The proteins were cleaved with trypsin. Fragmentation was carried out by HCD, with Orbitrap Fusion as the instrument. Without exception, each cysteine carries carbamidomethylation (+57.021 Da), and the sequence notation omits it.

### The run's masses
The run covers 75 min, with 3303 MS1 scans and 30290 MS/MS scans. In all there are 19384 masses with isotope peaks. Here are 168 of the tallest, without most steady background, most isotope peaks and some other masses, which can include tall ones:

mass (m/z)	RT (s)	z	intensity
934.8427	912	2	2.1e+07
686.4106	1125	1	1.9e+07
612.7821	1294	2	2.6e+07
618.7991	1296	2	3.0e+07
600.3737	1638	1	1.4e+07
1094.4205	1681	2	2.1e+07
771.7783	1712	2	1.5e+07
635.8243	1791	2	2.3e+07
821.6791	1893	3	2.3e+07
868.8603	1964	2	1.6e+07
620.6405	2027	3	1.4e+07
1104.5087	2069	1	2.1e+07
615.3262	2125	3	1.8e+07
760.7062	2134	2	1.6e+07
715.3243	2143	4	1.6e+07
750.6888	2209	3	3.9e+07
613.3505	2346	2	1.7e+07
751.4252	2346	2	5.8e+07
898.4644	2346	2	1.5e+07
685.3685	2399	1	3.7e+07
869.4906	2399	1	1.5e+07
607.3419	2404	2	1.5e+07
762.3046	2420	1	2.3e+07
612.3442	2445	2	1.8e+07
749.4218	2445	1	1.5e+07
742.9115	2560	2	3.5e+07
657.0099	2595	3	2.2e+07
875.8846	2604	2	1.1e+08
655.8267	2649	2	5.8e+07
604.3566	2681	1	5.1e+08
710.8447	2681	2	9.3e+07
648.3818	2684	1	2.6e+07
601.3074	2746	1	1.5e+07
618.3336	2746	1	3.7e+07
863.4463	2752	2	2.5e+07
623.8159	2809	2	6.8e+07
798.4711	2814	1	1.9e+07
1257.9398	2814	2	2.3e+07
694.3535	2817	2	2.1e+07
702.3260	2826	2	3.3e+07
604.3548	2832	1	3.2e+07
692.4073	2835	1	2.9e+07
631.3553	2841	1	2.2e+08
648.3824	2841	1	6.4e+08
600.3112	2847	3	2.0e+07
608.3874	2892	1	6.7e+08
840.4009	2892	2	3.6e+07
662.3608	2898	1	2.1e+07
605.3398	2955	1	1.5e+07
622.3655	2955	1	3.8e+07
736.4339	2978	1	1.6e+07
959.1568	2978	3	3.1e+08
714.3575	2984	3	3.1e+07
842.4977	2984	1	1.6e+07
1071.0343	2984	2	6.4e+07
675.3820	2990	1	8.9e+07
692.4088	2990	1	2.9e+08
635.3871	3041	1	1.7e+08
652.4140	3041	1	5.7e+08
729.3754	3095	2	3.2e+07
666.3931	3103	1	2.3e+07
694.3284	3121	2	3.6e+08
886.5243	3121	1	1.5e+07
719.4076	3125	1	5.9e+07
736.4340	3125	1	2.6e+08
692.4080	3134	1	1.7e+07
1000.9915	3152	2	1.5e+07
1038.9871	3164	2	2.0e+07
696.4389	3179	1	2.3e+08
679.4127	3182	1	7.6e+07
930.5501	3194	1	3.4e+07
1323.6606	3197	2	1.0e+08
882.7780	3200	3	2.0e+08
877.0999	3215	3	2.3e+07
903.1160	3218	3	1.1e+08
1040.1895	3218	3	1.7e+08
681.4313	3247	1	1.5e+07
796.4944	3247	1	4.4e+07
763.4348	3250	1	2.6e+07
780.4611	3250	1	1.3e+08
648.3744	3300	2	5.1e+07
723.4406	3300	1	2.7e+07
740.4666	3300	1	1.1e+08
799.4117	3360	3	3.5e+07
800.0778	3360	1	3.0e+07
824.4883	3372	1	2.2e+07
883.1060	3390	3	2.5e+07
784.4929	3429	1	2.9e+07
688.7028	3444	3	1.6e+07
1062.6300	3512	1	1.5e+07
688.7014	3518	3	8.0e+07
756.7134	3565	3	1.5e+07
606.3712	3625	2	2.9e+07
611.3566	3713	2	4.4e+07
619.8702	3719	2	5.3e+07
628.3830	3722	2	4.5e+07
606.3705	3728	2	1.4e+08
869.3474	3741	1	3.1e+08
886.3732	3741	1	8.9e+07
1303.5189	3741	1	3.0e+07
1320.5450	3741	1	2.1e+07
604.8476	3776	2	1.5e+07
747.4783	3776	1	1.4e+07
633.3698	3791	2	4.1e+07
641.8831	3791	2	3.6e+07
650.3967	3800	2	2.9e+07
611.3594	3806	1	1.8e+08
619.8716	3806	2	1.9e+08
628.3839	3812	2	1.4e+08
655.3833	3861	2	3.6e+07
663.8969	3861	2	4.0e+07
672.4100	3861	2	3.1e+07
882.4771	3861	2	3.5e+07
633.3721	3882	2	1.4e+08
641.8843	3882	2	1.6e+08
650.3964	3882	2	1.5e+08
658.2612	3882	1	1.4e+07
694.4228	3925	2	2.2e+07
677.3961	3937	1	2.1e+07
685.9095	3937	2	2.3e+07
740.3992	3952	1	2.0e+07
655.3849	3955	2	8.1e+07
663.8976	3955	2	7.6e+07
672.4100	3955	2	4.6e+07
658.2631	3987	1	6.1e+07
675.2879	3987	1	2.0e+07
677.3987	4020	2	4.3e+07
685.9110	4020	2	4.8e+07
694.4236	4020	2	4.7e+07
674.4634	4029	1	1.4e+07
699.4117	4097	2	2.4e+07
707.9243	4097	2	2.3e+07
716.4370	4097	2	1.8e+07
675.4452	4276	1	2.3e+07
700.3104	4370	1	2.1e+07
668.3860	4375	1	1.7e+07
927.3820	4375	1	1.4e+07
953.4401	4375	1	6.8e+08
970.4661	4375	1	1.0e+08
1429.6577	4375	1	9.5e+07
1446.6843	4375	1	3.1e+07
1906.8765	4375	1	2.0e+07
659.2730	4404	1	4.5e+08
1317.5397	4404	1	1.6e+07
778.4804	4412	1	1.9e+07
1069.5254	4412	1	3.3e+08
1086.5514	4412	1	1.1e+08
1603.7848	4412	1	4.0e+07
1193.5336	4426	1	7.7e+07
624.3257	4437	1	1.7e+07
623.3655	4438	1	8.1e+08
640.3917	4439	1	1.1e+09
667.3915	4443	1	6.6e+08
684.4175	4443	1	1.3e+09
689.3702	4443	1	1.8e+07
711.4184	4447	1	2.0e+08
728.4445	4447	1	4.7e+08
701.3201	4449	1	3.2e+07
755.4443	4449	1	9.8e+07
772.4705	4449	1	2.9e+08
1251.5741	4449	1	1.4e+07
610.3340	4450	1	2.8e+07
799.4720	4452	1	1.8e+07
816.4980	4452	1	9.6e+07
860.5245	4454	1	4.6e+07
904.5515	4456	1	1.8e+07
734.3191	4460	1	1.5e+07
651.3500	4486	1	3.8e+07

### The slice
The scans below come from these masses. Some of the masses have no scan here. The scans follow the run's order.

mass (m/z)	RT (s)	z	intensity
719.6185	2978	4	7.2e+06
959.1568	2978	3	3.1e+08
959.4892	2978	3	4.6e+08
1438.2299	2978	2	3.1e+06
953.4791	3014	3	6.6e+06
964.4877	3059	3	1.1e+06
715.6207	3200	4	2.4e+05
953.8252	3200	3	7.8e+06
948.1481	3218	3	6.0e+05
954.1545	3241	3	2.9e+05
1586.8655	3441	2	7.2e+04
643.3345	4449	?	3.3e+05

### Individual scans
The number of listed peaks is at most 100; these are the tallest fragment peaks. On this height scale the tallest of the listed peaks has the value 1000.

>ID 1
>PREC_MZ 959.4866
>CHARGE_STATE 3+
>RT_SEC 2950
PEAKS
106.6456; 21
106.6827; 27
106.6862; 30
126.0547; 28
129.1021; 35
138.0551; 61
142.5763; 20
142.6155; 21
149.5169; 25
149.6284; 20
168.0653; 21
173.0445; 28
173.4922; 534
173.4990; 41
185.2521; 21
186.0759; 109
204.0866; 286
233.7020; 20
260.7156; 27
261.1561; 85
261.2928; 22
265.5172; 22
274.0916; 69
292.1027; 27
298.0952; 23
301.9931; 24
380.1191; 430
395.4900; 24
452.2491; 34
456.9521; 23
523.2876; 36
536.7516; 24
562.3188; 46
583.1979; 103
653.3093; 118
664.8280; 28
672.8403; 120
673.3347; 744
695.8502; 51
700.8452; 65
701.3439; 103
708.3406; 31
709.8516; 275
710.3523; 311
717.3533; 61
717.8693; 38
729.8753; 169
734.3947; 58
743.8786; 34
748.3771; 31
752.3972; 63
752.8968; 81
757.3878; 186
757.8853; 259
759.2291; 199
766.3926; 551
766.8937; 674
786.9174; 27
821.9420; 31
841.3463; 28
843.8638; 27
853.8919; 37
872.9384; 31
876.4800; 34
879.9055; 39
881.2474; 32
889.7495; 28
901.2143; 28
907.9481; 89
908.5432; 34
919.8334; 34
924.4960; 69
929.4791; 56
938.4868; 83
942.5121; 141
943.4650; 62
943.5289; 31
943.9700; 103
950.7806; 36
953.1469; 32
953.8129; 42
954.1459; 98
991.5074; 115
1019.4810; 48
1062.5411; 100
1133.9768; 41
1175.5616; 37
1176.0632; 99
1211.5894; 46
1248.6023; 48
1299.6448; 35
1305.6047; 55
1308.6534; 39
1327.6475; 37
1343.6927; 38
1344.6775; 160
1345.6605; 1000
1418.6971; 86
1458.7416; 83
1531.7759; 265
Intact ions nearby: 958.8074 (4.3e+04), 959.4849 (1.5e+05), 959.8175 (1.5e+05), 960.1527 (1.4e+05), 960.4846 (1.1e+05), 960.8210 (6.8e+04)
Fragment annotation: 261.16 -> y3 +GGK, 562.32 -> y6 +TSI, 876.48 -> y9 +SNI, 991.51 -> y10 +N(+0.98), 1062.54 -> y11 +A, 1248.60 -> y13 +DA, 1345.66 -> y14 +P, 673.33 -> y14²⁺, 1458.74 -> y15 +L, 729.88 -> y15²⁺, 821.94 -> y17²⁺ +AL, 929.48 -> y19²⁺ +NT, 1019.48 -> b10, 1305.60 -> b13 +NTA, 653.31 -> b13²⁺, 1418.70 -> b14 +L, 709.85 -> b14²⁺, 1531.78 -> b15 +L, 766.39 -> b15²⁺, 907.95 -> b18²⁺ +PDA, 943.47 -> b19²⁺ +A, 1308.65 -> b26²⁺, 129.10 -> y1-H2O, 1327.65 -> y14-H2O, 664.83 -> y14-NH3²⁺, 700.85 -> b14-H2O²⁺, 701.34 -> b14-NH3²⁺, 757.39 -> b15-H2O²⁺, 757.89 -> b15-NH3²⁺, 1299.64 -> b26-H2O²⁺, 953.81 -> precursor-NH3³⁺, 710.35 -> b14²⁺ isotope, 766.89 -> b15²⁺ isotope, 943.97 -> b19²⁺ isotope, 954.15 -> precursor-NH3³⁺ isotope
Top hit: TKNGDSGM(+15.99)LVNTALLPDAAN(+0.98)SNITSIGGK - 85%

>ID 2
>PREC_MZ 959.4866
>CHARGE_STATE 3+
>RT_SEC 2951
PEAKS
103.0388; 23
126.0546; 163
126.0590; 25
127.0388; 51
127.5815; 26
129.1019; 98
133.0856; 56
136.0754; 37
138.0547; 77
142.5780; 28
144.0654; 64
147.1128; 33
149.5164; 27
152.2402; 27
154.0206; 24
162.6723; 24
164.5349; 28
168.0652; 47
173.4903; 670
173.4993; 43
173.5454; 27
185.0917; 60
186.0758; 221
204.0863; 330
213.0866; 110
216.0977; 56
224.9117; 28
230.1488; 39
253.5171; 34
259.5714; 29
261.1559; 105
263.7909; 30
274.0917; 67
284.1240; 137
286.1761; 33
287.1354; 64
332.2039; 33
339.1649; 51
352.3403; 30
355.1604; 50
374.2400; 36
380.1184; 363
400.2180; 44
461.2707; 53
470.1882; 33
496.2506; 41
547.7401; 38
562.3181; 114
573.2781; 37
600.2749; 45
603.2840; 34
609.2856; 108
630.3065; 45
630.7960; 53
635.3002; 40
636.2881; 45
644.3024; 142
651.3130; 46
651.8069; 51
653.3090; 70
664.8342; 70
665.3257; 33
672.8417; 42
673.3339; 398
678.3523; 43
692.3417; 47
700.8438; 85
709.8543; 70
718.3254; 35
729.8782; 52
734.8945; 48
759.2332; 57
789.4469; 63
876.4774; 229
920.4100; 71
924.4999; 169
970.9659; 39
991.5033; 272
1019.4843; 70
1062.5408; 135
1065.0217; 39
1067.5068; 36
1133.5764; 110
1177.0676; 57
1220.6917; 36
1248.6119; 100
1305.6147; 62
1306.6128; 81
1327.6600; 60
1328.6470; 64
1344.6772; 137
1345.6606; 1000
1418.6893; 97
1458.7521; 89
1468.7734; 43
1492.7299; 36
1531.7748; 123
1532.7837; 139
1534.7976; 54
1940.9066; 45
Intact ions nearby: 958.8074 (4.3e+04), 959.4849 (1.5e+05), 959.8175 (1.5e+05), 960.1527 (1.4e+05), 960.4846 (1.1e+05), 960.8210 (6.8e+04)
The same precursor as scan 1 and at about the same time. The peaks in common include scan 1's y9, y10, y11, y13, y14, y14²⁺, y15 and y15²⁺.
Fragment annotation: 147.11 -> y1 +K, 261.16 -> y3 +GG, 374.24 -> y4 +I, 461.27 -> y5 +S, 562.32 -> y6 +T, 789.45 -> y8 +NI, 876.48 -> y9 +S, 991.50 -> y10 +N(+0.98), 496.25 -> y10²⁺, 1062.54 -> y11 +A, 1133.58 -> y12 +A, 1248.61 -> y13 +D, 1345.66 -> y14 +P, 673.33 -> y14²⁺, 1458.75 -> y15 +L, 729.88 -> y15²⁺, 230.15 -> b2 +TK, 603.28 -> b6, 920.41 -> b9 +GM(+15.99)L, 1019.48 -> b10 +V, 1305.61 -> b13 +NTA, 653.31 -> b13²⁺, 1418.69 -> b14 +L, 709.85 -> b14²⁺, 1531.77 -> b15 +L, 129.10 -> y1-H2O, 1327.66 -> y14-H2O, 1328.65 -> y14-NH3, 609.29 -> b12-NH3²⁺, 644.30 -> b13-H2O²⁺, 700.84 -> b14-H2O²⁺, 185.09 -> internal PD-CO, 213.09 -> internal PD, 216.10 -> internal NT, 284.12 -> internal PDA, 286.18 -> internal TAL, 287.14 -> internal NTA, 355.16 -> internal PDAA, 400.22 -> internal NTAL, 470.19 -> internal PDAAN(+0.98), 1306.61 -> b13 isotope, 1532.78 -> b15 isotope
Top hit: TKNGDSGM(+15.99)LVNTALLPDAAN(+0.98)SNITSIGGK - 99%

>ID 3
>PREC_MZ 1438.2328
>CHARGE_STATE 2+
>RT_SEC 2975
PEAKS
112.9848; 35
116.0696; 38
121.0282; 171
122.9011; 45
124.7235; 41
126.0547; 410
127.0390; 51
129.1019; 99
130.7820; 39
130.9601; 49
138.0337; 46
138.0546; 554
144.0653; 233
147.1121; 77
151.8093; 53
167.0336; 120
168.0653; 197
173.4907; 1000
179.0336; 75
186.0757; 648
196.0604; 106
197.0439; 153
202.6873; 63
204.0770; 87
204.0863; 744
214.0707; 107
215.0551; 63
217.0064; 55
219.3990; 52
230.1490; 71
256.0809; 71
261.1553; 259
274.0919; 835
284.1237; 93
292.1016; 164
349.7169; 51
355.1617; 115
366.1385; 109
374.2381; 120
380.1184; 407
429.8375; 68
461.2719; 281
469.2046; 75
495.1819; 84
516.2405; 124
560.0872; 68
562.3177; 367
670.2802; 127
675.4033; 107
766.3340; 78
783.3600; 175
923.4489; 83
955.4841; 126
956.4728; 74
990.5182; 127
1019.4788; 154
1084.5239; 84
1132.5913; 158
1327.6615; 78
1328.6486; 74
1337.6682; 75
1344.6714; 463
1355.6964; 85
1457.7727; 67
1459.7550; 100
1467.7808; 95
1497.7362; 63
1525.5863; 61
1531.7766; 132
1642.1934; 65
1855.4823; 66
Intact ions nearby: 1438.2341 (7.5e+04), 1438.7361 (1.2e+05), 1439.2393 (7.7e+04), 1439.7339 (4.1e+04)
Against scan 1, this peptide measures about 0.99 Da lighter. Shared peaks include scan 1's b10, b15, y3 and y6. Shifted by that mass: scan 1's y10 to 990.52, y14 to 1344.67.
Fragment annotation: 147.11 -> y1 +K, 261.16 -> y3 +GG, 374.24 -> y4 +I, 461.27 -> y5 +S, 562.32 -> y6 +T, 675.40 -> y7 +I, 990.52 -> y10 +NSN, 1132.59 -> y12 +AA, 1344.67 -> y14 +PD, 230.15 -> b2 +TK, 516.24 -> b5 +NGD, 1019.48 -> b10, 1531.78 -> b15, 129.10 -> y1-H2O, 955.48 -> b10-CH4SO, 1467.78 -> b15-CH4SO, 284.12 -> internal PDA, 355.16 -> internal PDAA, 469.20 -> internal PDAAN
Top hit: TKNGDSGM(+15.99)LVNTALLPDAANSNITSIGGK - 90%

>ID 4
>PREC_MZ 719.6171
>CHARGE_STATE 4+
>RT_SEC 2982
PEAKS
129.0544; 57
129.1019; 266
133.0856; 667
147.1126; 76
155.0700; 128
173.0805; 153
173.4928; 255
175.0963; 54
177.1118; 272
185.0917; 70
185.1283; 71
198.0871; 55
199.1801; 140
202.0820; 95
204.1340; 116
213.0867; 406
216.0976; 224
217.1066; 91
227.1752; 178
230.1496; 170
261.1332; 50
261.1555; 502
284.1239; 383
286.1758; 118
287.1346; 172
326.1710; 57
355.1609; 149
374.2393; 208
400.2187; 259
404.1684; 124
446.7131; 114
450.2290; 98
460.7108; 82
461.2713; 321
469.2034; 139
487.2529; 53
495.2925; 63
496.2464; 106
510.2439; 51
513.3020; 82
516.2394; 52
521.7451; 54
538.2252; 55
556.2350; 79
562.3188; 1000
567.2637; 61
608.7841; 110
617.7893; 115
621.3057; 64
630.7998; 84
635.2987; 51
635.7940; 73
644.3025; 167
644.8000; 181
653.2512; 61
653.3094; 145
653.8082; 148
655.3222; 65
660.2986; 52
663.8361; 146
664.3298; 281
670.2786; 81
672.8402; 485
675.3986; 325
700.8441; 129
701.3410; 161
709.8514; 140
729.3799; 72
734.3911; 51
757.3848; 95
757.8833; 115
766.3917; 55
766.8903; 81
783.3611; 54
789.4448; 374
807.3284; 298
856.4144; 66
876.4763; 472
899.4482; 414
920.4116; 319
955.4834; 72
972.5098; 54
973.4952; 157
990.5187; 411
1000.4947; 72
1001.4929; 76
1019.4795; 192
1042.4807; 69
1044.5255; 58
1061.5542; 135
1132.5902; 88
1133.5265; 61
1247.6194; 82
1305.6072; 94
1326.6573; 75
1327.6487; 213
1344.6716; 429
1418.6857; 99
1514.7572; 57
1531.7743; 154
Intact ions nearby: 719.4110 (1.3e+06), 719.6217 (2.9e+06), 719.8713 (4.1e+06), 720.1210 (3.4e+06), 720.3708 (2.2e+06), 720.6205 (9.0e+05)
The same neutral mass as scan 3, in a different charge state and at about the same time. Shared peaks include scan 3's y3, y4, y5, y6, y7, y10, y12 and y14.
Fragment annotation: 147.11 -> y1 +K, 204.13 -> y2 +G, 261.16 -> y3 +G, 374.24 -> y4 +I, 461.27 -> y5 +S, 562.32 -> y6 +T, 675.40 -> y7 +I, 789.44 -> y8 +N, 876.48 -> y9 +S, 990.52 -> y10 +N, 1061.55 -> y11 +A, 1132.59 -> y12 +A, 1247.62 -> y13 +D, 1344.67 -> y14 +P, 672.84 -> y14²⁺, 729.38 -> y15²⁺ +L, 230.15 -> b2 +TK, 516.24 -> b5 +NGD, 660.30 -> b7 +SG, 807.33 -> b8 +M(+15.99), 404.17 -> b8²⁺, 920.41 -> b9 +L, 460.71 -> b9²⁺, 1019.48 -> b10 +V, 510.24 -> b10²⁺, 1133.53 -> b11 +N, 567.26 -> b11²⁺, 617.79 -> b12²⁺ +T, 1305.61 -> b13 +A, 653.31 -> b13²⁺, 1418.69 -> b14 +L, 709.85 -> b14²⁺, 1531.77 -> b15 +L, 766.39 -> b15²⁺, 1000.49 -> b20²⁺, 129.10 -> y1-H2O, 972.51 -> y10-H2O, 973.50 -> y10-NH3, 487.25 -> y10-NH3²⁺, 1044.53 -> y11-NH3, 1326.66 -> y14-H2O, 1327.65 -> y14-NH3, 663.84 -> y14-H2O²⁺, 664.33 -> y14-NH3²⁺, 856.41 -> b9-CH4SO, 955.48 -> b10-CH4SO, 608.78 -> b12-H2O²⁺, 644.30 -> b13-H2O²⁺, 644.80 -> b13-NH3²⁺, 700.84 -> b14-H2O²⁺, 701.34 -> b14-NH3²⁺, 1514.76 -> b15-NH3, 757.38 -> b15-H2O²⁺, 757.88 -> b15-NH3²⁺, 185.09 -> internal PD-CO, 185.13 -> internal AL, 198.09 -> internal NT-H2O, 199.18 -> internal LL-CO, 202.08 -> internal NS, 213.09 -> internal PD, 216.10 -> internal NT, 227.18 -> internal LL, 284.12 -> internal PDA, 286.18 -> internal TAL, 287.13 -> internal NTA, 326.17 -> internal LPD, 355.16 -> internal PDAA, 400.22 -> internal NTAL, 469.20 -> internal PDAAN, 556.24 -> internal PDAANS, 653.81 -> b13²⁺ isotope, 766.89 -> b15²⁺ isotope
Top hit: TKNGDSGM(+15.99)LVNTALLPDAANSNITSIGGK - 99%

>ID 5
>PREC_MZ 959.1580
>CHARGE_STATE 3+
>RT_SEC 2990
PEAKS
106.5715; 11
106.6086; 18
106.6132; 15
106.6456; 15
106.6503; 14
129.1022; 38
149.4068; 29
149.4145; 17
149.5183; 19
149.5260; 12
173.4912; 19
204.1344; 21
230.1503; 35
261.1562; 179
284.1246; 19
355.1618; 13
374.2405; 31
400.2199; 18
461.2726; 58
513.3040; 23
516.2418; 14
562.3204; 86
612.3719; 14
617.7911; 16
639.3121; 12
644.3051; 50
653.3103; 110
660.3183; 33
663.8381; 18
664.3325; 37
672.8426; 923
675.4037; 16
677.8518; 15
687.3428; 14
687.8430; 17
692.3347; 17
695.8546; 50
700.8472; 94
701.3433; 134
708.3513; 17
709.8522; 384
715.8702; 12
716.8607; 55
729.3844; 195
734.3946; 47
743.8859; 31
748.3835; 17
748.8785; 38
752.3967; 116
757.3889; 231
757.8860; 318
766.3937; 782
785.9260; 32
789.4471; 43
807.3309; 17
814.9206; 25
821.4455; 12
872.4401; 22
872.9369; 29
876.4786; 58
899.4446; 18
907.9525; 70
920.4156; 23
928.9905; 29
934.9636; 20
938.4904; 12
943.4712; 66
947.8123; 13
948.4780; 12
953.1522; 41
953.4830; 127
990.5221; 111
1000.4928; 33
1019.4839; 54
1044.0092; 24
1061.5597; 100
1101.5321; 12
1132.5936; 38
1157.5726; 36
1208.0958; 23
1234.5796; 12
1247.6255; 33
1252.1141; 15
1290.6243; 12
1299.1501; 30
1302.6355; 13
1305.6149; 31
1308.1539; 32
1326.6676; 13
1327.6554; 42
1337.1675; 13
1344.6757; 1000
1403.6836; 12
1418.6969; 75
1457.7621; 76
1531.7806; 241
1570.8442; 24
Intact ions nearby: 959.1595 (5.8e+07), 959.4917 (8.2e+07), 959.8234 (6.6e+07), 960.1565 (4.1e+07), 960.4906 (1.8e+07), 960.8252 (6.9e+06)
Same neutral mass as scan 3, in a different charge state and at about the same time. Shared peaks include scan 3's y3, y4, y5, y6, y7, y10, y12 and y14.
Fragment annotation: 204.13 -> y2 +GK, 261.16 -> y3 +G, 374.24 -> y4 +I, 461.27 -> y5 +S, 562.32 -> y6 +T, 675.40 -> y7 +I, 789.45 -> y8 +N, 876.48 -> y9 +S, 990.52 -> y10 +N, 1061.56 -> y11 +A, 1132.59 -> y12 +A, 1247.63 -> y13 +D, 1344.68 -> y14 +P, 672.84 -> y14²⁺, 1457.76 -> y15 +L, 729.38 -> y15²⁺, 1570.84 -> y16 +L, 785.93 -> y16²⁺, 821.45 -> y17²⁺ +A, 928.99 -> y19²⁺ +NT, 230.15 -> b2 +TK, 516.24 -> b5 +NGD, 807.33 -> b8 +SGM(+15.99), 920.42 -> b9 +L, 1019.48 -> b10 +V, 1234.58 -> b12 +NT, 617.79 -> b12²⁺, 1305.61 -> b13 +A, 653.31 -> b13²⁺, 1418.70 -> b14 +L, 709.85 -> b14²⁺, 1531.78 -> b15 +L, 766.39 -> b15²⁺, 814.92 -> b16²⁺ +P, 872.44 -> b17²⁺ +D, 907.95 -> b18²⁺ +A, 943.47 -> b19²⁺ +A, 1000.49 -> b20²⁺ +N, 1044.01 -> b21²⁺ +S, 1157.57 -> b23²⁺ +NI, 1208.10 -> b24²⁺ +T, 1308.15 -> b26²⁺ +SI, 129.10 -> y1-H2O, 1326.67 -> y14-H2O, 1327.66 -> y14-NH3, 663.84 -> y14-H2O²⁺, 664.33 -> y14-NH3²⁺, 106.57 -> b2-H2O²⁺, 644.31 -> b13-H2O²⁺, 700.85 -> b14-H2O²⁺, 701.34 -> b14-NH3²⁺, 757.39 -> b15-H2O²⁺, 757.89 -> b15-NH3²⁺, 899.44 -> b18-NH3²⁺, 934.96 -> b19-NH3²⁺, 1299.15 -> b26-H2O²⁺, 953.15 -> precursor-H2O³⁺, 953.48 -> precursor-NH3³⁺, 284.12 -> internal PDA, 355.16 -> internal PDAA, 400.22 -> internal NTAL, 872.94 -> b17²⁺ isotope
Top hit: TKNGDSGM(+15.99)LVNTALLPDAANSNITSIGGK - 99%

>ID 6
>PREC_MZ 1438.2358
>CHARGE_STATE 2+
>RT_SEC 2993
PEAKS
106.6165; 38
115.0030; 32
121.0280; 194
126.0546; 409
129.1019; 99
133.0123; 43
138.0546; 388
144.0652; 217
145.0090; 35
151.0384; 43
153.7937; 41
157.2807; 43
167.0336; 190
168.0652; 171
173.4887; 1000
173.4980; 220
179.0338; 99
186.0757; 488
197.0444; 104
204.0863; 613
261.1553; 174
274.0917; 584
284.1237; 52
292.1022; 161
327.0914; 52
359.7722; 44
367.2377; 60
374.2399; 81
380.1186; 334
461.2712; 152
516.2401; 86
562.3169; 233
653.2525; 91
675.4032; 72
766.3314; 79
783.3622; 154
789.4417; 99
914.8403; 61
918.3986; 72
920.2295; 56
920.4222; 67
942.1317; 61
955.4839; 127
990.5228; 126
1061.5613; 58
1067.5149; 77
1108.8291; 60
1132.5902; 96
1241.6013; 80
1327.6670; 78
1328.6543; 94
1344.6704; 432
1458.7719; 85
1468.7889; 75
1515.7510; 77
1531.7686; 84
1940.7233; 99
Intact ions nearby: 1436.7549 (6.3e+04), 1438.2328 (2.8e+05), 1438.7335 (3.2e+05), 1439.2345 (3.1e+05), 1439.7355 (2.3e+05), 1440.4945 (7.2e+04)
The same neutral mass as scan 5, in a different charge state and at about the same time. Shared peaks include scan 5's y5, y6, y7, y8, y10, y11, y12 and y14.
Fragment annotation: 261.16 -> y3 +GGK, 374.24 -> y4 +I, 461.27 -> y5 +S, 562.32 -> y6 +T, 675.40 -> y7 +I, 789.44 -> y8 +N, 990.52 -> y10 +NS, 1061.56 -> y11 +A, 1132.59 -> y12 +A, 1344.67 -> y14 +PD, 516.24 -> b5, 920.42 -> b9, 1531.77 -> b15, 129.10 -> y1-H2O, 1327.67 -> y14-NH3, 955.48 -> b10-CH4SO, 284.12 -> internal PDA
Top hit: TKNGDSGM(+15.99)LVNTALLPDAANSNITSIGGK - 90%

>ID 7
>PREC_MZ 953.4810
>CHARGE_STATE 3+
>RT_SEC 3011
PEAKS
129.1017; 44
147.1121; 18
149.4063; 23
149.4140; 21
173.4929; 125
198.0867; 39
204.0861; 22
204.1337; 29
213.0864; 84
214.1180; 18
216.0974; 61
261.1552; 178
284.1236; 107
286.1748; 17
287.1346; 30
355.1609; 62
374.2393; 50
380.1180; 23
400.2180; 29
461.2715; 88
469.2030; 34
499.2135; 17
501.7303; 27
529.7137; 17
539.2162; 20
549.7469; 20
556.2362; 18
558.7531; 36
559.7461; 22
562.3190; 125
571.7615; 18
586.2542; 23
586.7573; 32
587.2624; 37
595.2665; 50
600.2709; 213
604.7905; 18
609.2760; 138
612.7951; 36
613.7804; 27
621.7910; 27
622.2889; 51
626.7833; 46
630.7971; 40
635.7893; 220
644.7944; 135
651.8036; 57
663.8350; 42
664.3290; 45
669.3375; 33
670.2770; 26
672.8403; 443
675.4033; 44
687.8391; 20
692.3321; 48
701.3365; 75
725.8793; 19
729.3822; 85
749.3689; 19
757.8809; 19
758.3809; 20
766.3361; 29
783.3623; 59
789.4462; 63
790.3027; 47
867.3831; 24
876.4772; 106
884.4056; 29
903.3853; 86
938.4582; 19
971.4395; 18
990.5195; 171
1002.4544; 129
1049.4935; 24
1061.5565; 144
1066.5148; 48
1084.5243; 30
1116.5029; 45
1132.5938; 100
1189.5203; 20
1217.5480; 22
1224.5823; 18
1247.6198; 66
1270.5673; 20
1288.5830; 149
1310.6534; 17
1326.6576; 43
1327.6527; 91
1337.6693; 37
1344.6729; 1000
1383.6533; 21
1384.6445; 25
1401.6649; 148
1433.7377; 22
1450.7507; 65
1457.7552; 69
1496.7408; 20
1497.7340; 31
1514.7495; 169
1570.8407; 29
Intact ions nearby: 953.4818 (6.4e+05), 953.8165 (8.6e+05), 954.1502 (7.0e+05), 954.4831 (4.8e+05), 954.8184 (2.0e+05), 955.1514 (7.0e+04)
Compared with scan 4, the neutral mass is about 17.02 Da lighter. Recurring here: that scan's y9, y10, y11, y12, y13, y14, y14²⁺ and y15²⁺. Shifted by that mass, divided by the ion's charge: scan 4's b5 to 499.21, b8 to 790.30, b9 to 903.39, b10 to 1002.45, b10²⁺ to 501.73.
Fragment annotation: 147.11 -> y1 +K, 204.13 -> y2 +G, 261.16 -> y3 +G, 374.24 -> y4 +I, 461.27 -> y5 +S, 562.32 -> y6 +T, 675.40 -> y7 +I, 789.45 -> y8 +N, 876.48 -> y9 +S, 990.52 -> y10 +N, 1061.56 -> y11 +A, 1132.59 -> y12 +A, 1247.62 -> y13 +D, 1344.67 -> y14 +P, 672.84 -> y14²⁺, 1457.76 -> y15 +L, 729.38 -> y15²⁺, 1570.84 -> y16 +L, 499.21 -> b5, 790.30 -> b8 +SGM(+15.99), 903.39 -> b9 +L, 1002.45 -> b10 +V, 501.73 -> b10²⁺, 1116.50 -> b11 +N, 558.75 -> b11²⁺, 1217.55 -> b12 +T, 609.28 -> b12²⁺, 1288.58 -> b13 +A, 644.79 -> b13²⁺, 1401.66 -> b14 +L, 701.34 -> b14²⁺, 1514.75 -> b15 +L, 757.88 -> b15²⁺, 129.10 -> y1-H2O, 1326.66 -> y14-H2O, 1327.65 -> y14-NH3, 663.84 -> y14-H2O²⁺, 664.33 -> y14-NH3²⁺, 938.46 -> b10-CH4SO, 549.75 -> b11-H2O²⁺, 600.27 -> b12-H2O²⁺, 1224.58 -> b13-CH4SO, 1270.57 -> b13-H2O, 635.79 -> b13-H2O²⁺, 1337.67 -> b14-CH4SO, 1383.65 -> b14-H2O, 1384.64 -> b14-NH3, 692.33 -> b14-H2O²⁺, 1450.75 -> b15-CH4SO, 1496.74 -> b15-H2O, 1497.73 -> b15-NH3, 749.37 -> b15-NH3²⁺, 198.09 -> internal NT-H2O, 213.09 -> internal PD, 214.12 -> internal VN, 216.10 -> internal NT, 284.12 -> internal PDA, 286.17 -> internal TAL, 287.13 -> internal NTA, 355.16 -> internal PDAA, 400.22 -> internal NTAL, 469.20 -> internal PDAAN, 556.24 -> internal PDAANS, 758.38 -> b15²⁺ isotope
Top hit: TKN(-17.03)GDSGM(+15.99)LVNTALLPDAANSNITSIGGK - 70%

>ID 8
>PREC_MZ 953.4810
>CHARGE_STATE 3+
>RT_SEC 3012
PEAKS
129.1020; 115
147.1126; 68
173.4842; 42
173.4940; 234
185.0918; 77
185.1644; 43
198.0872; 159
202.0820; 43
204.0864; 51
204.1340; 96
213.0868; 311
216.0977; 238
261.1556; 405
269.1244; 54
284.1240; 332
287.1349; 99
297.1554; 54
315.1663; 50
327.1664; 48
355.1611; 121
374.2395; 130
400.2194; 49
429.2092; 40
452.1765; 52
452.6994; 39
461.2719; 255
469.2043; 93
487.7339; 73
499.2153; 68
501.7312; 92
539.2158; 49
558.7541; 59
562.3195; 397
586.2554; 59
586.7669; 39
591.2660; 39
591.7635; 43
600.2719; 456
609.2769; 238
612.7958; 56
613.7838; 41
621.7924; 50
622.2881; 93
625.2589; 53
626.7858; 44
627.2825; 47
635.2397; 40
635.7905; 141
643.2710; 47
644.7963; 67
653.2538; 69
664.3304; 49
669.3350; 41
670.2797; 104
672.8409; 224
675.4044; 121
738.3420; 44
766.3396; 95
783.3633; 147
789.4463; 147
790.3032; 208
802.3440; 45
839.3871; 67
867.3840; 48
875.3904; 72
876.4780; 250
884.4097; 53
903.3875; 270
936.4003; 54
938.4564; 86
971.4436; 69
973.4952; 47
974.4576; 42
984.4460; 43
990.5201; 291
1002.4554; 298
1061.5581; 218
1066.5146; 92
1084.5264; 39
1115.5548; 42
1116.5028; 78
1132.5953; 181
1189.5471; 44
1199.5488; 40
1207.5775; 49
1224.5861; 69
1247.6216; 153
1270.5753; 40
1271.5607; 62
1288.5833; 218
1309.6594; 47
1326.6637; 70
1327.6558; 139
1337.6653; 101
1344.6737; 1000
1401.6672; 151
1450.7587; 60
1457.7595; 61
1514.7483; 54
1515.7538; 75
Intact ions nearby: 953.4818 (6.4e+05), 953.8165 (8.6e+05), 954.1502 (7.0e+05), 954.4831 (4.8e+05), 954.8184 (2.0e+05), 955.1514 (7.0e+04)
Relative to scan 4, the neutral mass is about 17.02 Da lighter. Shared peaks include scan 4's y8, y9, y10, y11, y12, y13, y14 and y14²⁺. Moved by the same mass: that scan's b5 to 499.22, b7 to 643.27, b8 to 790.30, b9 to 903.39, b10 to 1002.46.
Fragment annotation: 147.11 -> y1 +K, 204.13 -> y2 +G, 261.16 -> y3 +G, 374.24 -> y4 +I, 461.27 -> y5 +S, 562.32 -> y6 +T, 675.40 -> y7 +I, 789.45 -> y8 +N, 876.48 -> y9 +S, 990.52 -> y10 +N, 1061.56 -> y11 +A, 1132.60 -> y12 +A, 1247.62 -> y13 +D, 1344.67 -> y14 +P, 672.84 -> y14²⁺, 1457.76 -> y15 +L, 327.17 -> b3 +TKN(-17.03), 499.22 -> b5 +GD, 643.27 -> b7 +SG, 790.30 -> b8 +M(+15.99), 903.39 -> b9 +L, 1002.46 -> b10 +V, 501.73 -> b10²⁺, 1116.50 -> b11 +N, 558.75 -> b11²⁺, 609.28 -> b12²⁺ +T, 1288.58 -> b13 +A, 644.80 -> b13²⁺, 1401.67 -> b14 +L, 1514.75 -> b15 +L, 129.10 -> y1-H2O, 973.50 -> y10-NH3, 1326.66 -> y14-H2O, 1327.66 -> y14-NH3, 664.33 -> y14-NH3²⁺, 625.26 -> b7-H2O, 839.39 -> b9-CH4SO, 938.46 -> b10-CH4SO, 984.45 -> b10-H2O, 600.27 -> b12-H2O²⁺, 1224.59 -> b13-CH4SO, 1270.58 -> b13-H2O, 1271.56 -> b13-NH3, 635.79 -> b13-H2O²⁺, 1337.67 -> b14-CH4SO, 1450.76 -> b15-CH4SO, 875.39 -> a9, 974.46 -> a10, 185.09 -> internal PD-CO, 198.09 -> internal NT-H2O, 202.08 -> internal NS, 213.09 -> internal PD, 216.10 -> internal NT, 269.12 -> internal NTA-H2O, 284.12 -> internal PDA, 287.13 -> internal NTA, 297.16 -> internal VNT-H2O, 315.17 -> internal VNT, 355.16 -> internal PDAA, 400.22 -> internal NTAL, 429.21 -> internal NSNI, 469.20 -> internal PDAAN, 1515.75 -> b15 isotope
Top hit: TKN(-17.03)GDSGM(+15.99)LVNTALLPDAANSNITSIGGK - 70%

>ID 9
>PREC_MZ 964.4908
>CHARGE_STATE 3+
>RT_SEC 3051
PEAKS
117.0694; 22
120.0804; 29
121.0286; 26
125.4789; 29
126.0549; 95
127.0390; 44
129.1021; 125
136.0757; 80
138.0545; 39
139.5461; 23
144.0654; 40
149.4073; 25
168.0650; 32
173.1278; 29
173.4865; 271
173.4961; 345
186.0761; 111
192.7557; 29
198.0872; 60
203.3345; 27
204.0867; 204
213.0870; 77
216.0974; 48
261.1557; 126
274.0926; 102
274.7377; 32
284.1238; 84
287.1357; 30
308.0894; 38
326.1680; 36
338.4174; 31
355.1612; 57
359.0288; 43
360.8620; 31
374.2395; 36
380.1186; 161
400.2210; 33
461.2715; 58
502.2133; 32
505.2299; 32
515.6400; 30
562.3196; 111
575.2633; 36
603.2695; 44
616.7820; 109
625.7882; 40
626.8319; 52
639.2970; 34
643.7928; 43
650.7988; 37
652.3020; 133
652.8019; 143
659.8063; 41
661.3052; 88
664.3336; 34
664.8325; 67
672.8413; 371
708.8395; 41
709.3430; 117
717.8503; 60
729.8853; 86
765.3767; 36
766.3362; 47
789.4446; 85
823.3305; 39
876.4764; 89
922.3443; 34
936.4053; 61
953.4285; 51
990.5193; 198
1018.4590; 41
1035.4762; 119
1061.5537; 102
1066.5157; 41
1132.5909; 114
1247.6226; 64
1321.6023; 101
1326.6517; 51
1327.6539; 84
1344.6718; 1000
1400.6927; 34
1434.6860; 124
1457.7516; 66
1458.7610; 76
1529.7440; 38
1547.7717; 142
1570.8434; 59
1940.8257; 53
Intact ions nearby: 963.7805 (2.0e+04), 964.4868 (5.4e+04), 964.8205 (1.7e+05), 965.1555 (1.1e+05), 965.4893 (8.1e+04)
Relative to scan 6, the neutral mass is about 15.99 Da heavier. Shared peaks include that scan's y4, y5, y6, y8, y10, y11, y12 and y14. Shifted by that mass: scan 6's b9 to 936.41, b15 to 1547.77.
Fragment annotation: 261.16 -> y3 +GGK, 374.24 -> y4 +I, 461.27 -> y5 +S, 562.32 -> y6 +T, 789.44 -> y8 +NI, 876.48 -> y9 +S, 990.52 -> y10 +N, 1061.55 -> y11 +A, 1132.59 -> y12 +A, 1247.62 -> y13 +D, 1344.67 -> y14 +P, 672.84 -> y14²⁺, 1457.75 -> y15 +L, 1570.84 -> y16 +L, 603.27 -> b6, 823.33 -> b8 +GM(+31.99), 936.41 -> b9 +L, 1035.48 -> b10 +V, 575.26 -> b11²⁺ +N, 625.79 -> b12²⁺ +T, 1321.60 -> b13 +A, 661.31 -> b13²⁺, 1434.69 -> b14 +L, 717.85 -> b14²⁺, 1547.77 -> b15 +L, 129.10 -> y1-H2O, 1326.65 -> y14-H2O, 1327.65 -> y14-NH3, 664.33 -> y14-NH3²⁺, 1018.46 -> b10-NH3, 616.78 -> b12-H2O²⁺, 652.30 -> b13-H2O²⁺, 708.84 -> b14-H2O²⁺, 765.38 -> b15-H2O²⁺, 198.09 -> internal NT-H2O, 213.09 -> internal PD, 216.10 -> internal NT, 284.12 -> internal PDA, 287.14 -> internal NTA, 308.09 -> internal SGM(+31.99), 326.17 -> internal LPD, 355.16 -> internal PDAA, 400.22 -> internal NTAL, 652.80 -> b13-H2O²⁺ isotope, 1458.76 -> y15 isotope
Top hit: TKNGDSGM(+31.99)LVNTALLPDAANSNITSIGGK - 85%

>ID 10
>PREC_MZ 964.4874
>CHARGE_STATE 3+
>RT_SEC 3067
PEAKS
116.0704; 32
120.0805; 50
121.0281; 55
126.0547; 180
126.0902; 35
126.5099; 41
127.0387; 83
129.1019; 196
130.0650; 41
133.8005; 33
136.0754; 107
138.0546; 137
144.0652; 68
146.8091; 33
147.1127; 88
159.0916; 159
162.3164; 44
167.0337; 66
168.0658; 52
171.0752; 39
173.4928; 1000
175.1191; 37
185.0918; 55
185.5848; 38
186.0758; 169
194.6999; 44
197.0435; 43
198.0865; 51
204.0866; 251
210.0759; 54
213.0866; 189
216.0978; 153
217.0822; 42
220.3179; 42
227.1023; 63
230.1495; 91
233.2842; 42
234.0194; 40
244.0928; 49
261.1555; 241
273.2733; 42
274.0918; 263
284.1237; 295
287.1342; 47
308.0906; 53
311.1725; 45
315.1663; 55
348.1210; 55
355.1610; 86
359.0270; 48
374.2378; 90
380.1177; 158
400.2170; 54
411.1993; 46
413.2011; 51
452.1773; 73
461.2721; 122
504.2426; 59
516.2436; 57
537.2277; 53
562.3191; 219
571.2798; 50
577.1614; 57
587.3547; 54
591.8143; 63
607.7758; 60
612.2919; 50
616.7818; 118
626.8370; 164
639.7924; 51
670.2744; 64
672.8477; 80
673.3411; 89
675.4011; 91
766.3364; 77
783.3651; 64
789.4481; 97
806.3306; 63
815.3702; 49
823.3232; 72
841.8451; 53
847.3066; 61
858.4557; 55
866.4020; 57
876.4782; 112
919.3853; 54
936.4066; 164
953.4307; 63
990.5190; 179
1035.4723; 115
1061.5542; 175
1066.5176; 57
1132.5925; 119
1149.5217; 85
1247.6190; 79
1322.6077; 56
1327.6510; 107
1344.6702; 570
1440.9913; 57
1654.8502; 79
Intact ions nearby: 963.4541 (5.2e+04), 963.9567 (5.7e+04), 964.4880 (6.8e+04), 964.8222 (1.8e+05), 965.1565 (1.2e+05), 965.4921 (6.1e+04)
The same precursor as scan 9 and at about the same time. Shared peaks include that scan's y8, y9, y10, y11, y12, y13, y14 and y14²⁺.
Fragment annotation: 147.11 -> y1 +K, 261.16 -> y3 +GG, 374.24 -> y4 +I, 461.27 -> y5 +S, 562.32 -> y6 +T, 675.40 -> y7 +I, 789.45 -> y8 +N, 876.48 -> y9 +S, 990.52 -> y10 +N, 1061.55 -> y11 +A, 1132.59 -> y12 +A, 1247.62 -> y13 +D, 1344.67 -> y14 +P, 672.85 -> y14²⁺, 230.15 -> b2 +TK, 516.24 -> b5 +NGD, 823.32 -> b8 +SGM(+31.99), 936.41 -> b9 +L, 1035.47 -> b10 +V, 1149.52 -> b11 +N, 129.10 -> y1-H2O, 1327.65 -> y14-NH3, 919.39 -> b9-NH3, 616.78 -> b12-H2O²⁺, 284.12 -> internal PDA, 287.13 -> internal NTA, 308.09 -> internal SGM(+31.99), 315.17 -> internal VNT, 355.16 -> internal PDAA, 400.22 -> internal NTAL
Top hit: TKNGDSGM(+31.99)LVNTALLPDAANSNITSIGGK - 85%

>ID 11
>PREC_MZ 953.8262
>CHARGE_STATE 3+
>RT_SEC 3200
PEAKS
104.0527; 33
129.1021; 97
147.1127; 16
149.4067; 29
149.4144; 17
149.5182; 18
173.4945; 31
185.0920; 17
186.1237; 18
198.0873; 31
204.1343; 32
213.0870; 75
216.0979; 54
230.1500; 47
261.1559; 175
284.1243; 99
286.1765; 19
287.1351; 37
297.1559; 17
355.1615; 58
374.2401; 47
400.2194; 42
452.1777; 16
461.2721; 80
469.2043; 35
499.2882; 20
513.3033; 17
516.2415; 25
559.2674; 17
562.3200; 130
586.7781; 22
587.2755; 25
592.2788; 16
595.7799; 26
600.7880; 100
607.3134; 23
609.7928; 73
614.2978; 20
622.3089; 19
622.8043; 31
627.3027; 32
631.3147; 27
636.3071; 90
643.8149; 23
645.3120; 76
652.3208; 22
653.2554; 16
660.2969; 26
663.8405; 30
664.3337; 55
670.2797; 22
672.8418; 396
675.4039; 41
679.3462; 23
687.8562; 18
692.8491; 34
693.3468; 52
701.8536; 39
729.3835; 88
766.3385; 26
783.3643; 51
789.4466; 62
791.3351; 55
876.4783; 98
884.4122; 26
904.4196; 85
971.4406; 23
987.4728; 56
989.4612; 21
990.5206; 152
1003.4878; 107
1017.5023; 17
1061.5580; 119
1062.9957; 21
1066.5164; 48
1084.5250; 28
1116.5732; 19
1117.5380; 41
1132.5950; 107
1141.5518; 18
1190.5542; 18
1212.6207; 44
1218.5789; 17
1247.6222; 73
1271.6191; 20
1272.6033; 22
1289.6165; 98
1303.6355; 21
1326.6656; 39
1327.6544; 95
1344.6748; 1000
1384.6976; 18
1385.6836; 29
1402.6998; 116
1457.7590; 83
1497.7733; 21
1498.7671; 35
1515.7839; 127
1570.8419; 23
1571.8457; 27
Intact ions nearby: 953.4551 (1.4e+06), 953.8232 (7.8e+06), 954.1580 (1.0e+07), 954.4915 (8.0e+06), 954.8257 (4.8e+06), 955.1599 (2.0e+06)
Compared with scan 4, this peptide measures about 15.98 Da lighter. The peaks in common include scan 4's y9, y10, y11, y12, y13, y14, y14²⁺ and y15²⁺. Moved by the same mass, divided by the ion's charge: scan 4's b8 to 791.34, b9 to 904.42, b10 to 1003.49, b11 to 1117.54, b11²⁺ to 559.27.
Fragment annotation: 147.11 -> y1 +K, 204.13 -> y2 +G, 261.16 -> y3 +G, 374.24 -> y4 +I, 461.27 -> y5 +S, 562.32 -> y6 +T, 675.40 -> y7 +I, 789.45 -> y8 +N, 876.48 -> y9 +S, 990.52 -> y10 +N, 1061.56 -> y11 +A, 1132.60 -> y12 +A, 1247.62 -> y13 +D, 1344.67 -> y14 +P, 672.84 -> y14²⁺, 1457.76 -> y15 +L, 729.38 -> y15²⁺, 1570.84 -> y16 +L, 230.15 -> b2 +TK, 516.24 -> b5 +NGD, 660.30 -> b7 +SG, 791.34 -> b8 +M, 904.42 -> b9 +L, 1003.49 -> b10 +V, 1117.54 -> b11 +N, 559.27 -> b11²⁺, 1218.58 -> b12 +T, 609.79 -> b12²⁺, 1289.62 -> b13 +A, 645.31 -> b13²⁺, 1402.70 -> b14 +L, 701.85 -> b14²⁺, 1515.78 -> b15 +L, 129.10 -> y1-H2O, 186.12 -> y2-H2O, 1326.67 -> y14-H2O, 1327.65 -> y14-NH3, 663.84 -> y14-H2O²⁺, 664.33 -> y14-NH3²⁺, 600.79 -> b12-H2O²⁺, 636.31 -> b13-H2O²⁺, 1384.70 -> b14-H2O, 1385.68 -> b14-NH3, 692.85 -> b14-H2O²⁺, 693.35 -> b14-NH3²⁺, 1497.77 -> b15-H2O, 1498.77 -> b15-NH3, 1084.53 -> b22-NH3²⁺, 185.09 -> internal PD-CO, 198.09 -> internal NT-H2O, 213.09 -> internal PD, 216.10 -> internal NT, 284.12 -> internal PDA, 286.18 -> internal TAL, 287.14 -> internal NTA, 355.16 -> internal PDAA, 400.22 -> internal NTAL, 469.20 -> internal PDAAN, 104.05 -> imm. M, 1571.85 -> y16 isotope
Top hit: TKNGDSGMLVNTALLPDAANSNITSIGGK - 99%

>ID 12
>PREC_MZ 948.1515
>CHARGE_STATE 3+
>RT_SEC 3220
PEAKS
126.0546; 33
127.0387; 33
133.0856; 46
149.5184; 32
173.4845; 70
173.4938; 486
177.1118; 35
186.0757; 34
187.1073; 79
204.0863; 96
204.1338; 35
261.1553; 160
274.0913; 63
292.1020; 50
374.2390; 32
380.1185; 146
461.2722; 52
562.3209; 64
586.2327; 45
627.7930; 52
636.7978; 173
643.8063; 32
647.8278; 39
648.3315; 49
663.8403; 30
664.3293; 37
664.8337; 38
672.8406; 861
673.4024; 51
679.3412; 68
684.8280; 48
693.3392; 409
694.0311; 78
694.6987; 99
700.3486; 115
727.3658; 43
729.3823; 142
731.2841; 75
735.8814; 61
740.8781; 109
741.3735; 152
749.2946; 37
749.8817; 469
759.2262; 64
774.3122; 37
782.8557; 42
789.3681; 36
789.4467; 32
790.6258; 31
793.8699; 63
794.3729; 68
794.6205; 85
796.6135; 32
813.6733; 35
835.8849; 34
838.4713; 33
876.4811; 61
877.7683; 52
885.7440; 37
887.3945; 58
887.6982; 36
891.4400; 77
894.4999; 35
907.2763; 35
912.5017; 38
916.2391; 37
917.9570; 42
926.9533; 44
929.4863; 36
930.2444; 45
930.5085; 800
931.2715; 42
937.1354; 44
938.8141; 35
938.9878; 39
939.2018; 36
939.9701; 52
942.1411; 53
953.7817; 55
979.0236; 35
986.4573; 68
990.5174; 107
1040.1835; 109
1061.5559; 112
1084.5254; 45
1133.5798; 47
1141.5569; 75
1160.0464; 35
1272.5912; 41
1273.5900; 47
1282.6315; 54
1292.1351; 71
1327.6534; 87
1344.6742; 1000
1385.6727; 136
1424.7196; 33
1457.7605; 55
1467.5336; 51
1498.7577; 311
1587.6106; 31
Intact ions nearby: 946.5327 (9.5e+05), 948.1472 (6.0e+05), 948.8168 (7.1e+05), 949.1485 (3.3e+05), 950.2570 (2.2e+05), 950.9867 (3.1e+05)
Relative to scan 11, the neutral mass is about 17.02 Da lighter. The peaks in common include that scan's y8, y9, y10, y11, y14, y14²⁺, y15 and y15²⁺. Moved by the same mass, divided by the ion's charge: scan 11's b8 to 774.31, b9 to 887.39, b10 to 986.46, b13 to 1272.59, b13²⁺ to 636.80.
Fragment annotation: 204.13 -> y2 +GK, 261.16 -> y3 +G, 374.24 -> y4 +I, 461.27 -> y5 +S, 562.32 -> y6 +T, 789.45 -> y8 +NI, 876.48 -> y9 +S, 990.52 -> y10 +N, 1061.56 -> y11 +A, 1344.67 -> y14 +PDA, 672.84 -> y14²⁺, 1457.76 -> y15 +L, 729.38 -> y15²⁺, 774.31 -> b8, 887.39 -> b9 +L, 986.46 -> b10 +V, 1272.59 -> b13 +NTA, 636.80 -> b13²⁺, 1385.67 -> b14 +L, 693.34 -> b14²⁺, 1498.76 -> b15 +L, 749.88 -> b15²⁺, 891.44 -> b18²⁺ +PDA, 926.95 -> b19²⁺ +A, 1084.53 -> b22²⁺ +NSN, 187.11 -> y2-NH3, 1327.65 -> y14-NH3, 663.84 -> y14-H2O²⁺, 664.33 -> y14-NH3²⁺, 627.79 -> b13-H2O²⁺, 684.83 -> b14-NH3²⁺, 740.88 -> b15-H2O²⁺, 741.37 -> b15-NH3²⁺, 917.96 -> b19-H2O²⁺, 1282.63 -> b26-H2O²⁺, 942.14 -> precursor-H2O³⁺, 664.83 -> y14-NH3²⁺ isotope, 1273.59 -> b13 isotope
Top hit: TKN(-17.03)GDSGMLVNTALLPDAANSNITSIGGK - 65%

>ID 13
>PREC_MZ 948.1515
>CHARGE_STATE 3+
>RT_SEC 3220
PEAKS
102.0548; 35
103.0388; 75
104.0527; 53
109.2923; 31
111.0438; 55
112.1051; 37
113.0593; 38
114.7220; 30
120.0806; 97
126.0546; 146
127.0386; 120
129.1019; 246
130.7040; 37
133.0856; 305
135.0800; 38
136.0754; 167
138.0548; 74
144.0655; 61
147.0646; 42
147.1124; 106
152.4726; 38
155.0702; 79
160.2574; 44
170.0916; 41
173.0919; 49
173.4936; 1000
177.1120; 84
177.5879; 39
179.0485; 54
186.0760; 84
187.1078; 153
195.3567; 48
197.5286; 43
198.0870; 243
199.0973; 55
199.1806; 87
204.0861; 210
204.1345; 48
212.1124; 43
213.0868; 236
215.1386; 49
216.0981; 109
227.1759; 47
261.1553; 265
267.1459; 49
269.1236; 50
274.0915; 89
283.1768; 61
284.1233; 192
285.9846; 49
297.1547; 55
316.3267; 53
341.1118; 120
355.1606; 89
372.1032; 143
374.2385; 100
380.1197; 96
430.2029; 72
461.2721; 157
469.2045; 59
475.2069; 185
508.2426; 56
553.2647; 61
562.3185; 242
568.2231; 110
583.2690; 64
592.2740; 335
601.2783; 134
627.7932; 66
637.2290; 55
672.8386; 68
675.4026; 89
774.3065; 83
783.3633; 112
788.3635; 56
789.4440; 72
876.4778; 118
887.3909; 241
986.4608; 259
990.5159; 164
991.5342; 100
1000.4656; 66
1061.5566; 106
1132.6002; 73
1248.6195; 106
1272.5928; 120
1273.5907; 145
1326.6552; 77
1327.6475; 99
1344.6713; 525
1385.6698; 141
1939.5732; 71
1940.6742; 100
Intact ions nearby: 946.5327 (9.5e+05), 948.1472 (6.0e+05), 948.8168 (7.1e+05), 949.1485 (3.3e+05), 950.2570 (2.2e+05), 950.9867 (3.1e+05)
Against scan 11, the neutral mass is about 17.02 Da lighter. The peaks in common include that scan's y7, y8, y9, y10, y11, y12, y14 and y14²⁺. Moved by the same mass, divided by the ion's charge: scan 11's b8 to 774.31, b9 to 887.39, b10 to 986.46, b12²⁺ to 601.28, b13 to 1272.59.
Fragment annotation: 147.11 -> y1 +K, 204.13 -> y2 +G, 261.16 -> y3 +G, 374.24 -> y4 +I, 461.27 -> y5 +S, 562.32 -> y6 +T, 675.40 -> y7 +I, 789.44 -> y8 +N, 876.48 -> y9 +S, 990.52 -> y10 +N, 1061.56 -> y11 +A, 1132.60 -> y12 +A, 1344.67 -> y14 +PD, 672.84 -> y14²⁺, 774.31 -> b8, 887.39 -> b9 +L, 986.46 -> b10 +V, 601.28 -> b12²⁺ +NT, 1272.59 -> b13 +A, 1385.67 -> b14 +L, 129.10 -> y1-H2O, 187.11 -> y2-NH3, 1326.66 -> y14-H2O, 1327.65 -> y14-NH3, 592.27 -> b12-H2O²⁺, 627.79 -> b13-H2O²⁺, 284.12 -> internal PDA, 355.16 -> internal PDAA, 469.20 -> internal PDAAN, 104.05 -> imm. M, 1273.59 -> b13 isotope
Top hit: TKN(-17.03)GDSGMLVNTALLPDAANSNITSIGGK - 65%

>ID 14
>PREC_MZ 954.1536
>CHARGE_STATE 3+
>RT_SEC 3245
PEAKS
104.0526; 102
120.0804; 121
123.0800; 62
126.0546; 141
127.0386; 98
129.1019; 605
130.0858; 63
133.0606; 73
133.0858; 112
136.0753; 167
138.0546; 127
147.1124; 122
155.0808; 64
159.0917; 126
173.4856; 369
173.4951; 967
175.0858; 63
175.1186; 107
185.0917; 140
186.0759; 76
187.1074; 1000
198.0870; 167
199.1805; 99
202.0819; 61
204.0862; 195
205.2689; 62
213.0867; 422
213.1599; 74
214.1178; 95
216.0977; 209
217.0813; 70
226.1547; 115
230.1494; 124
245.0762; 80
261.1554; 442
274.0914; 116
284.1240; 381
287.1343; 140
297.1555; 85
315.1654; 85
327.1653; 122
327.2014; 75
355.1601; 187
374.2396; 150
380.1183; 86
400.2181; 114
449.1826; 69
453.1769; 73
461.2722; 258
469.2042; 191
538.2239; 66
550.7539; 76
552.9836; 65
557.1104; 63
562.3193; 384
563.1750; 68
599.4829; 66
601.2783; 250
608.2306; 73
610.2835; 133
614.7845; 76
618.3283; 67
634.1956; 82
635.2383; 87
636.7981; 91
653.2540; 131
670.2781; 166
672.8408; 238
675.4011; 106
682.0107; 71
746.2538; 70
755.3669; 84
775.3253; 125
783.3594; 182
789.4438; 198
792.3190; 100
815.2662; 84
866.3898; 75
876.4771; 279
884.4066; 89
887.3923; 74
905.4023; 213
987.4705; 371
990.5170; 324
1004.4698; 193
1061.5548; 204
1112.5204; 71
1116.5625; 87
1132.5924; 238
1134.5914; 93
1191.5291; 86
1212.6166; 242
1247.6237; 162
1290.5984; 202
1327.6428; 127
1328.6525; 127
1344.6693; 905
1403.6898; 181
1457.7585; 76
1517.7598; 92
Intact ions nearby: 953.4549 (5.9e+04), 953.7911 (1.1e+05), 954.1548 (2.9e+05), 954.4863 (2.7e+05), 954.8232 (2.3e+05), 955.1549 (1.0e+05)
Relative to scan 11, this peptide measures about 0.98 Da heavier. Shared peaks include that scan's y9, y10, y11, y12, y13, y14, y14²⁺ and y15. Moved by the same mass, divided by the ion's charge: that scan's b8 to 792.32, b9 to 905.40, b10 to 1004.47, b12²⁺ to 610.28, b13 to 1290.60.
Fragment annotation: 147.11 -> y1 +K, 261.16 -> y3 +GG, 374.24 -> y4 +I, 461.27 -> y5 +S, 562.32 -> y6 +T, 675.40 -> y7 +I, 789.44 -> y8 +N, 876.48 -> y9 +S, 990.52 -> y10 +N, 1061.55 -> y11 +A, 1132.59 -> y12 +A, 1247.62 -> y13 +D, 1344.67 -> y14 +P, 672.84 -> y14²⁺, 1457.76 -> y15 +L, 230.15 -> b2 +TK, 792.32 -> b8, 905.40 -> b9 +L, 1004.47 -> b10 +V, 610.28 -> b12²⁺ +NT, 1290.60 -> b13 +A, 1403.69 -> b14 +L, 129.10 -> y1-H2O, 130.09 -> y1-NH3, 187.11 -> y2-NH3, 1327.64 -> y14-NH3, 327.17 -> b3-H2O, 887.39 -> b9-H2O, 550.75 -> b11-H2O²⁺, 601.28 -> b12-H2O²⁺, 636.80 -> b13-H2O²⁺, 185.09 -> internal PD-CO, 198.09 -> internal NT-H2O, 202.08 -> internal NS, 213.09 -> internal PD, 213.16 -> internal LV, 214.12 -> internal VN, 216.10 -> internal NT, 284.12 -> internal PDA, 287.13 -> internal NTA, 297.16 -> internal VNT-H2O, 315.17 -> internal VNT, 327.20 -> internal LVN, 355.16 -> internal PDAA, 400.22 -> internal NTAL, 469.20 -> internal PDAAN, 104.05 -> imm. M, 1328.65 -> y14-NH3 isotope
Top hit: TKN(+0.98)GDSGMLVNTALLPDAANSNITSIGGK - 95%

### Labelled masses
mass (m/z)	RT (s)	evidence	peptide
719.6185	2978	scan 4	TKNGDSGM(+15.99)LVNTALLPDAANSNITSIGGK
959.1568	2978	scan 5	TKNGDSGM(+15.99)LVNTALLPDAANSNITSIGGK
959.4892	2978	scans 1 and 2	TKNGDSGM(+15.99)LVNTALLPDAAN(+0.98)SNITSIGGK
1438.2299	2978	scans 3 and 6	TKNGDSGM(+15.99)LVNTALLPDAANSNITSIGGK
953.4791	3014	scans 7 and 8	TKN(-17.03)GDSGM(+15.99)LVNTALLPDAANSNITSIGGK (uncertain)
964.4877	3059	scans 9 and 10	TKNGDSGM(+31.99)LVNTALLPDAANSNITSIGGK
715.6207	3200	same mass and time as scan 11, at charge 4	TKNGDSGMLVNTALLPDAANSNITSIGGK
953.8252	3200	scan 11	TKNGDSGMLVNTALLPDAANSNITSIGGK
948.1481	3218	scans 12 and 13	TKN(-17.03)GDSGMLVNTALLPDAANSNITSIGGK (uncertain)
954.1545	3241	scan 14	TKN(+0.98)GDSGMLVNTALLPDAANSNITSIGGK
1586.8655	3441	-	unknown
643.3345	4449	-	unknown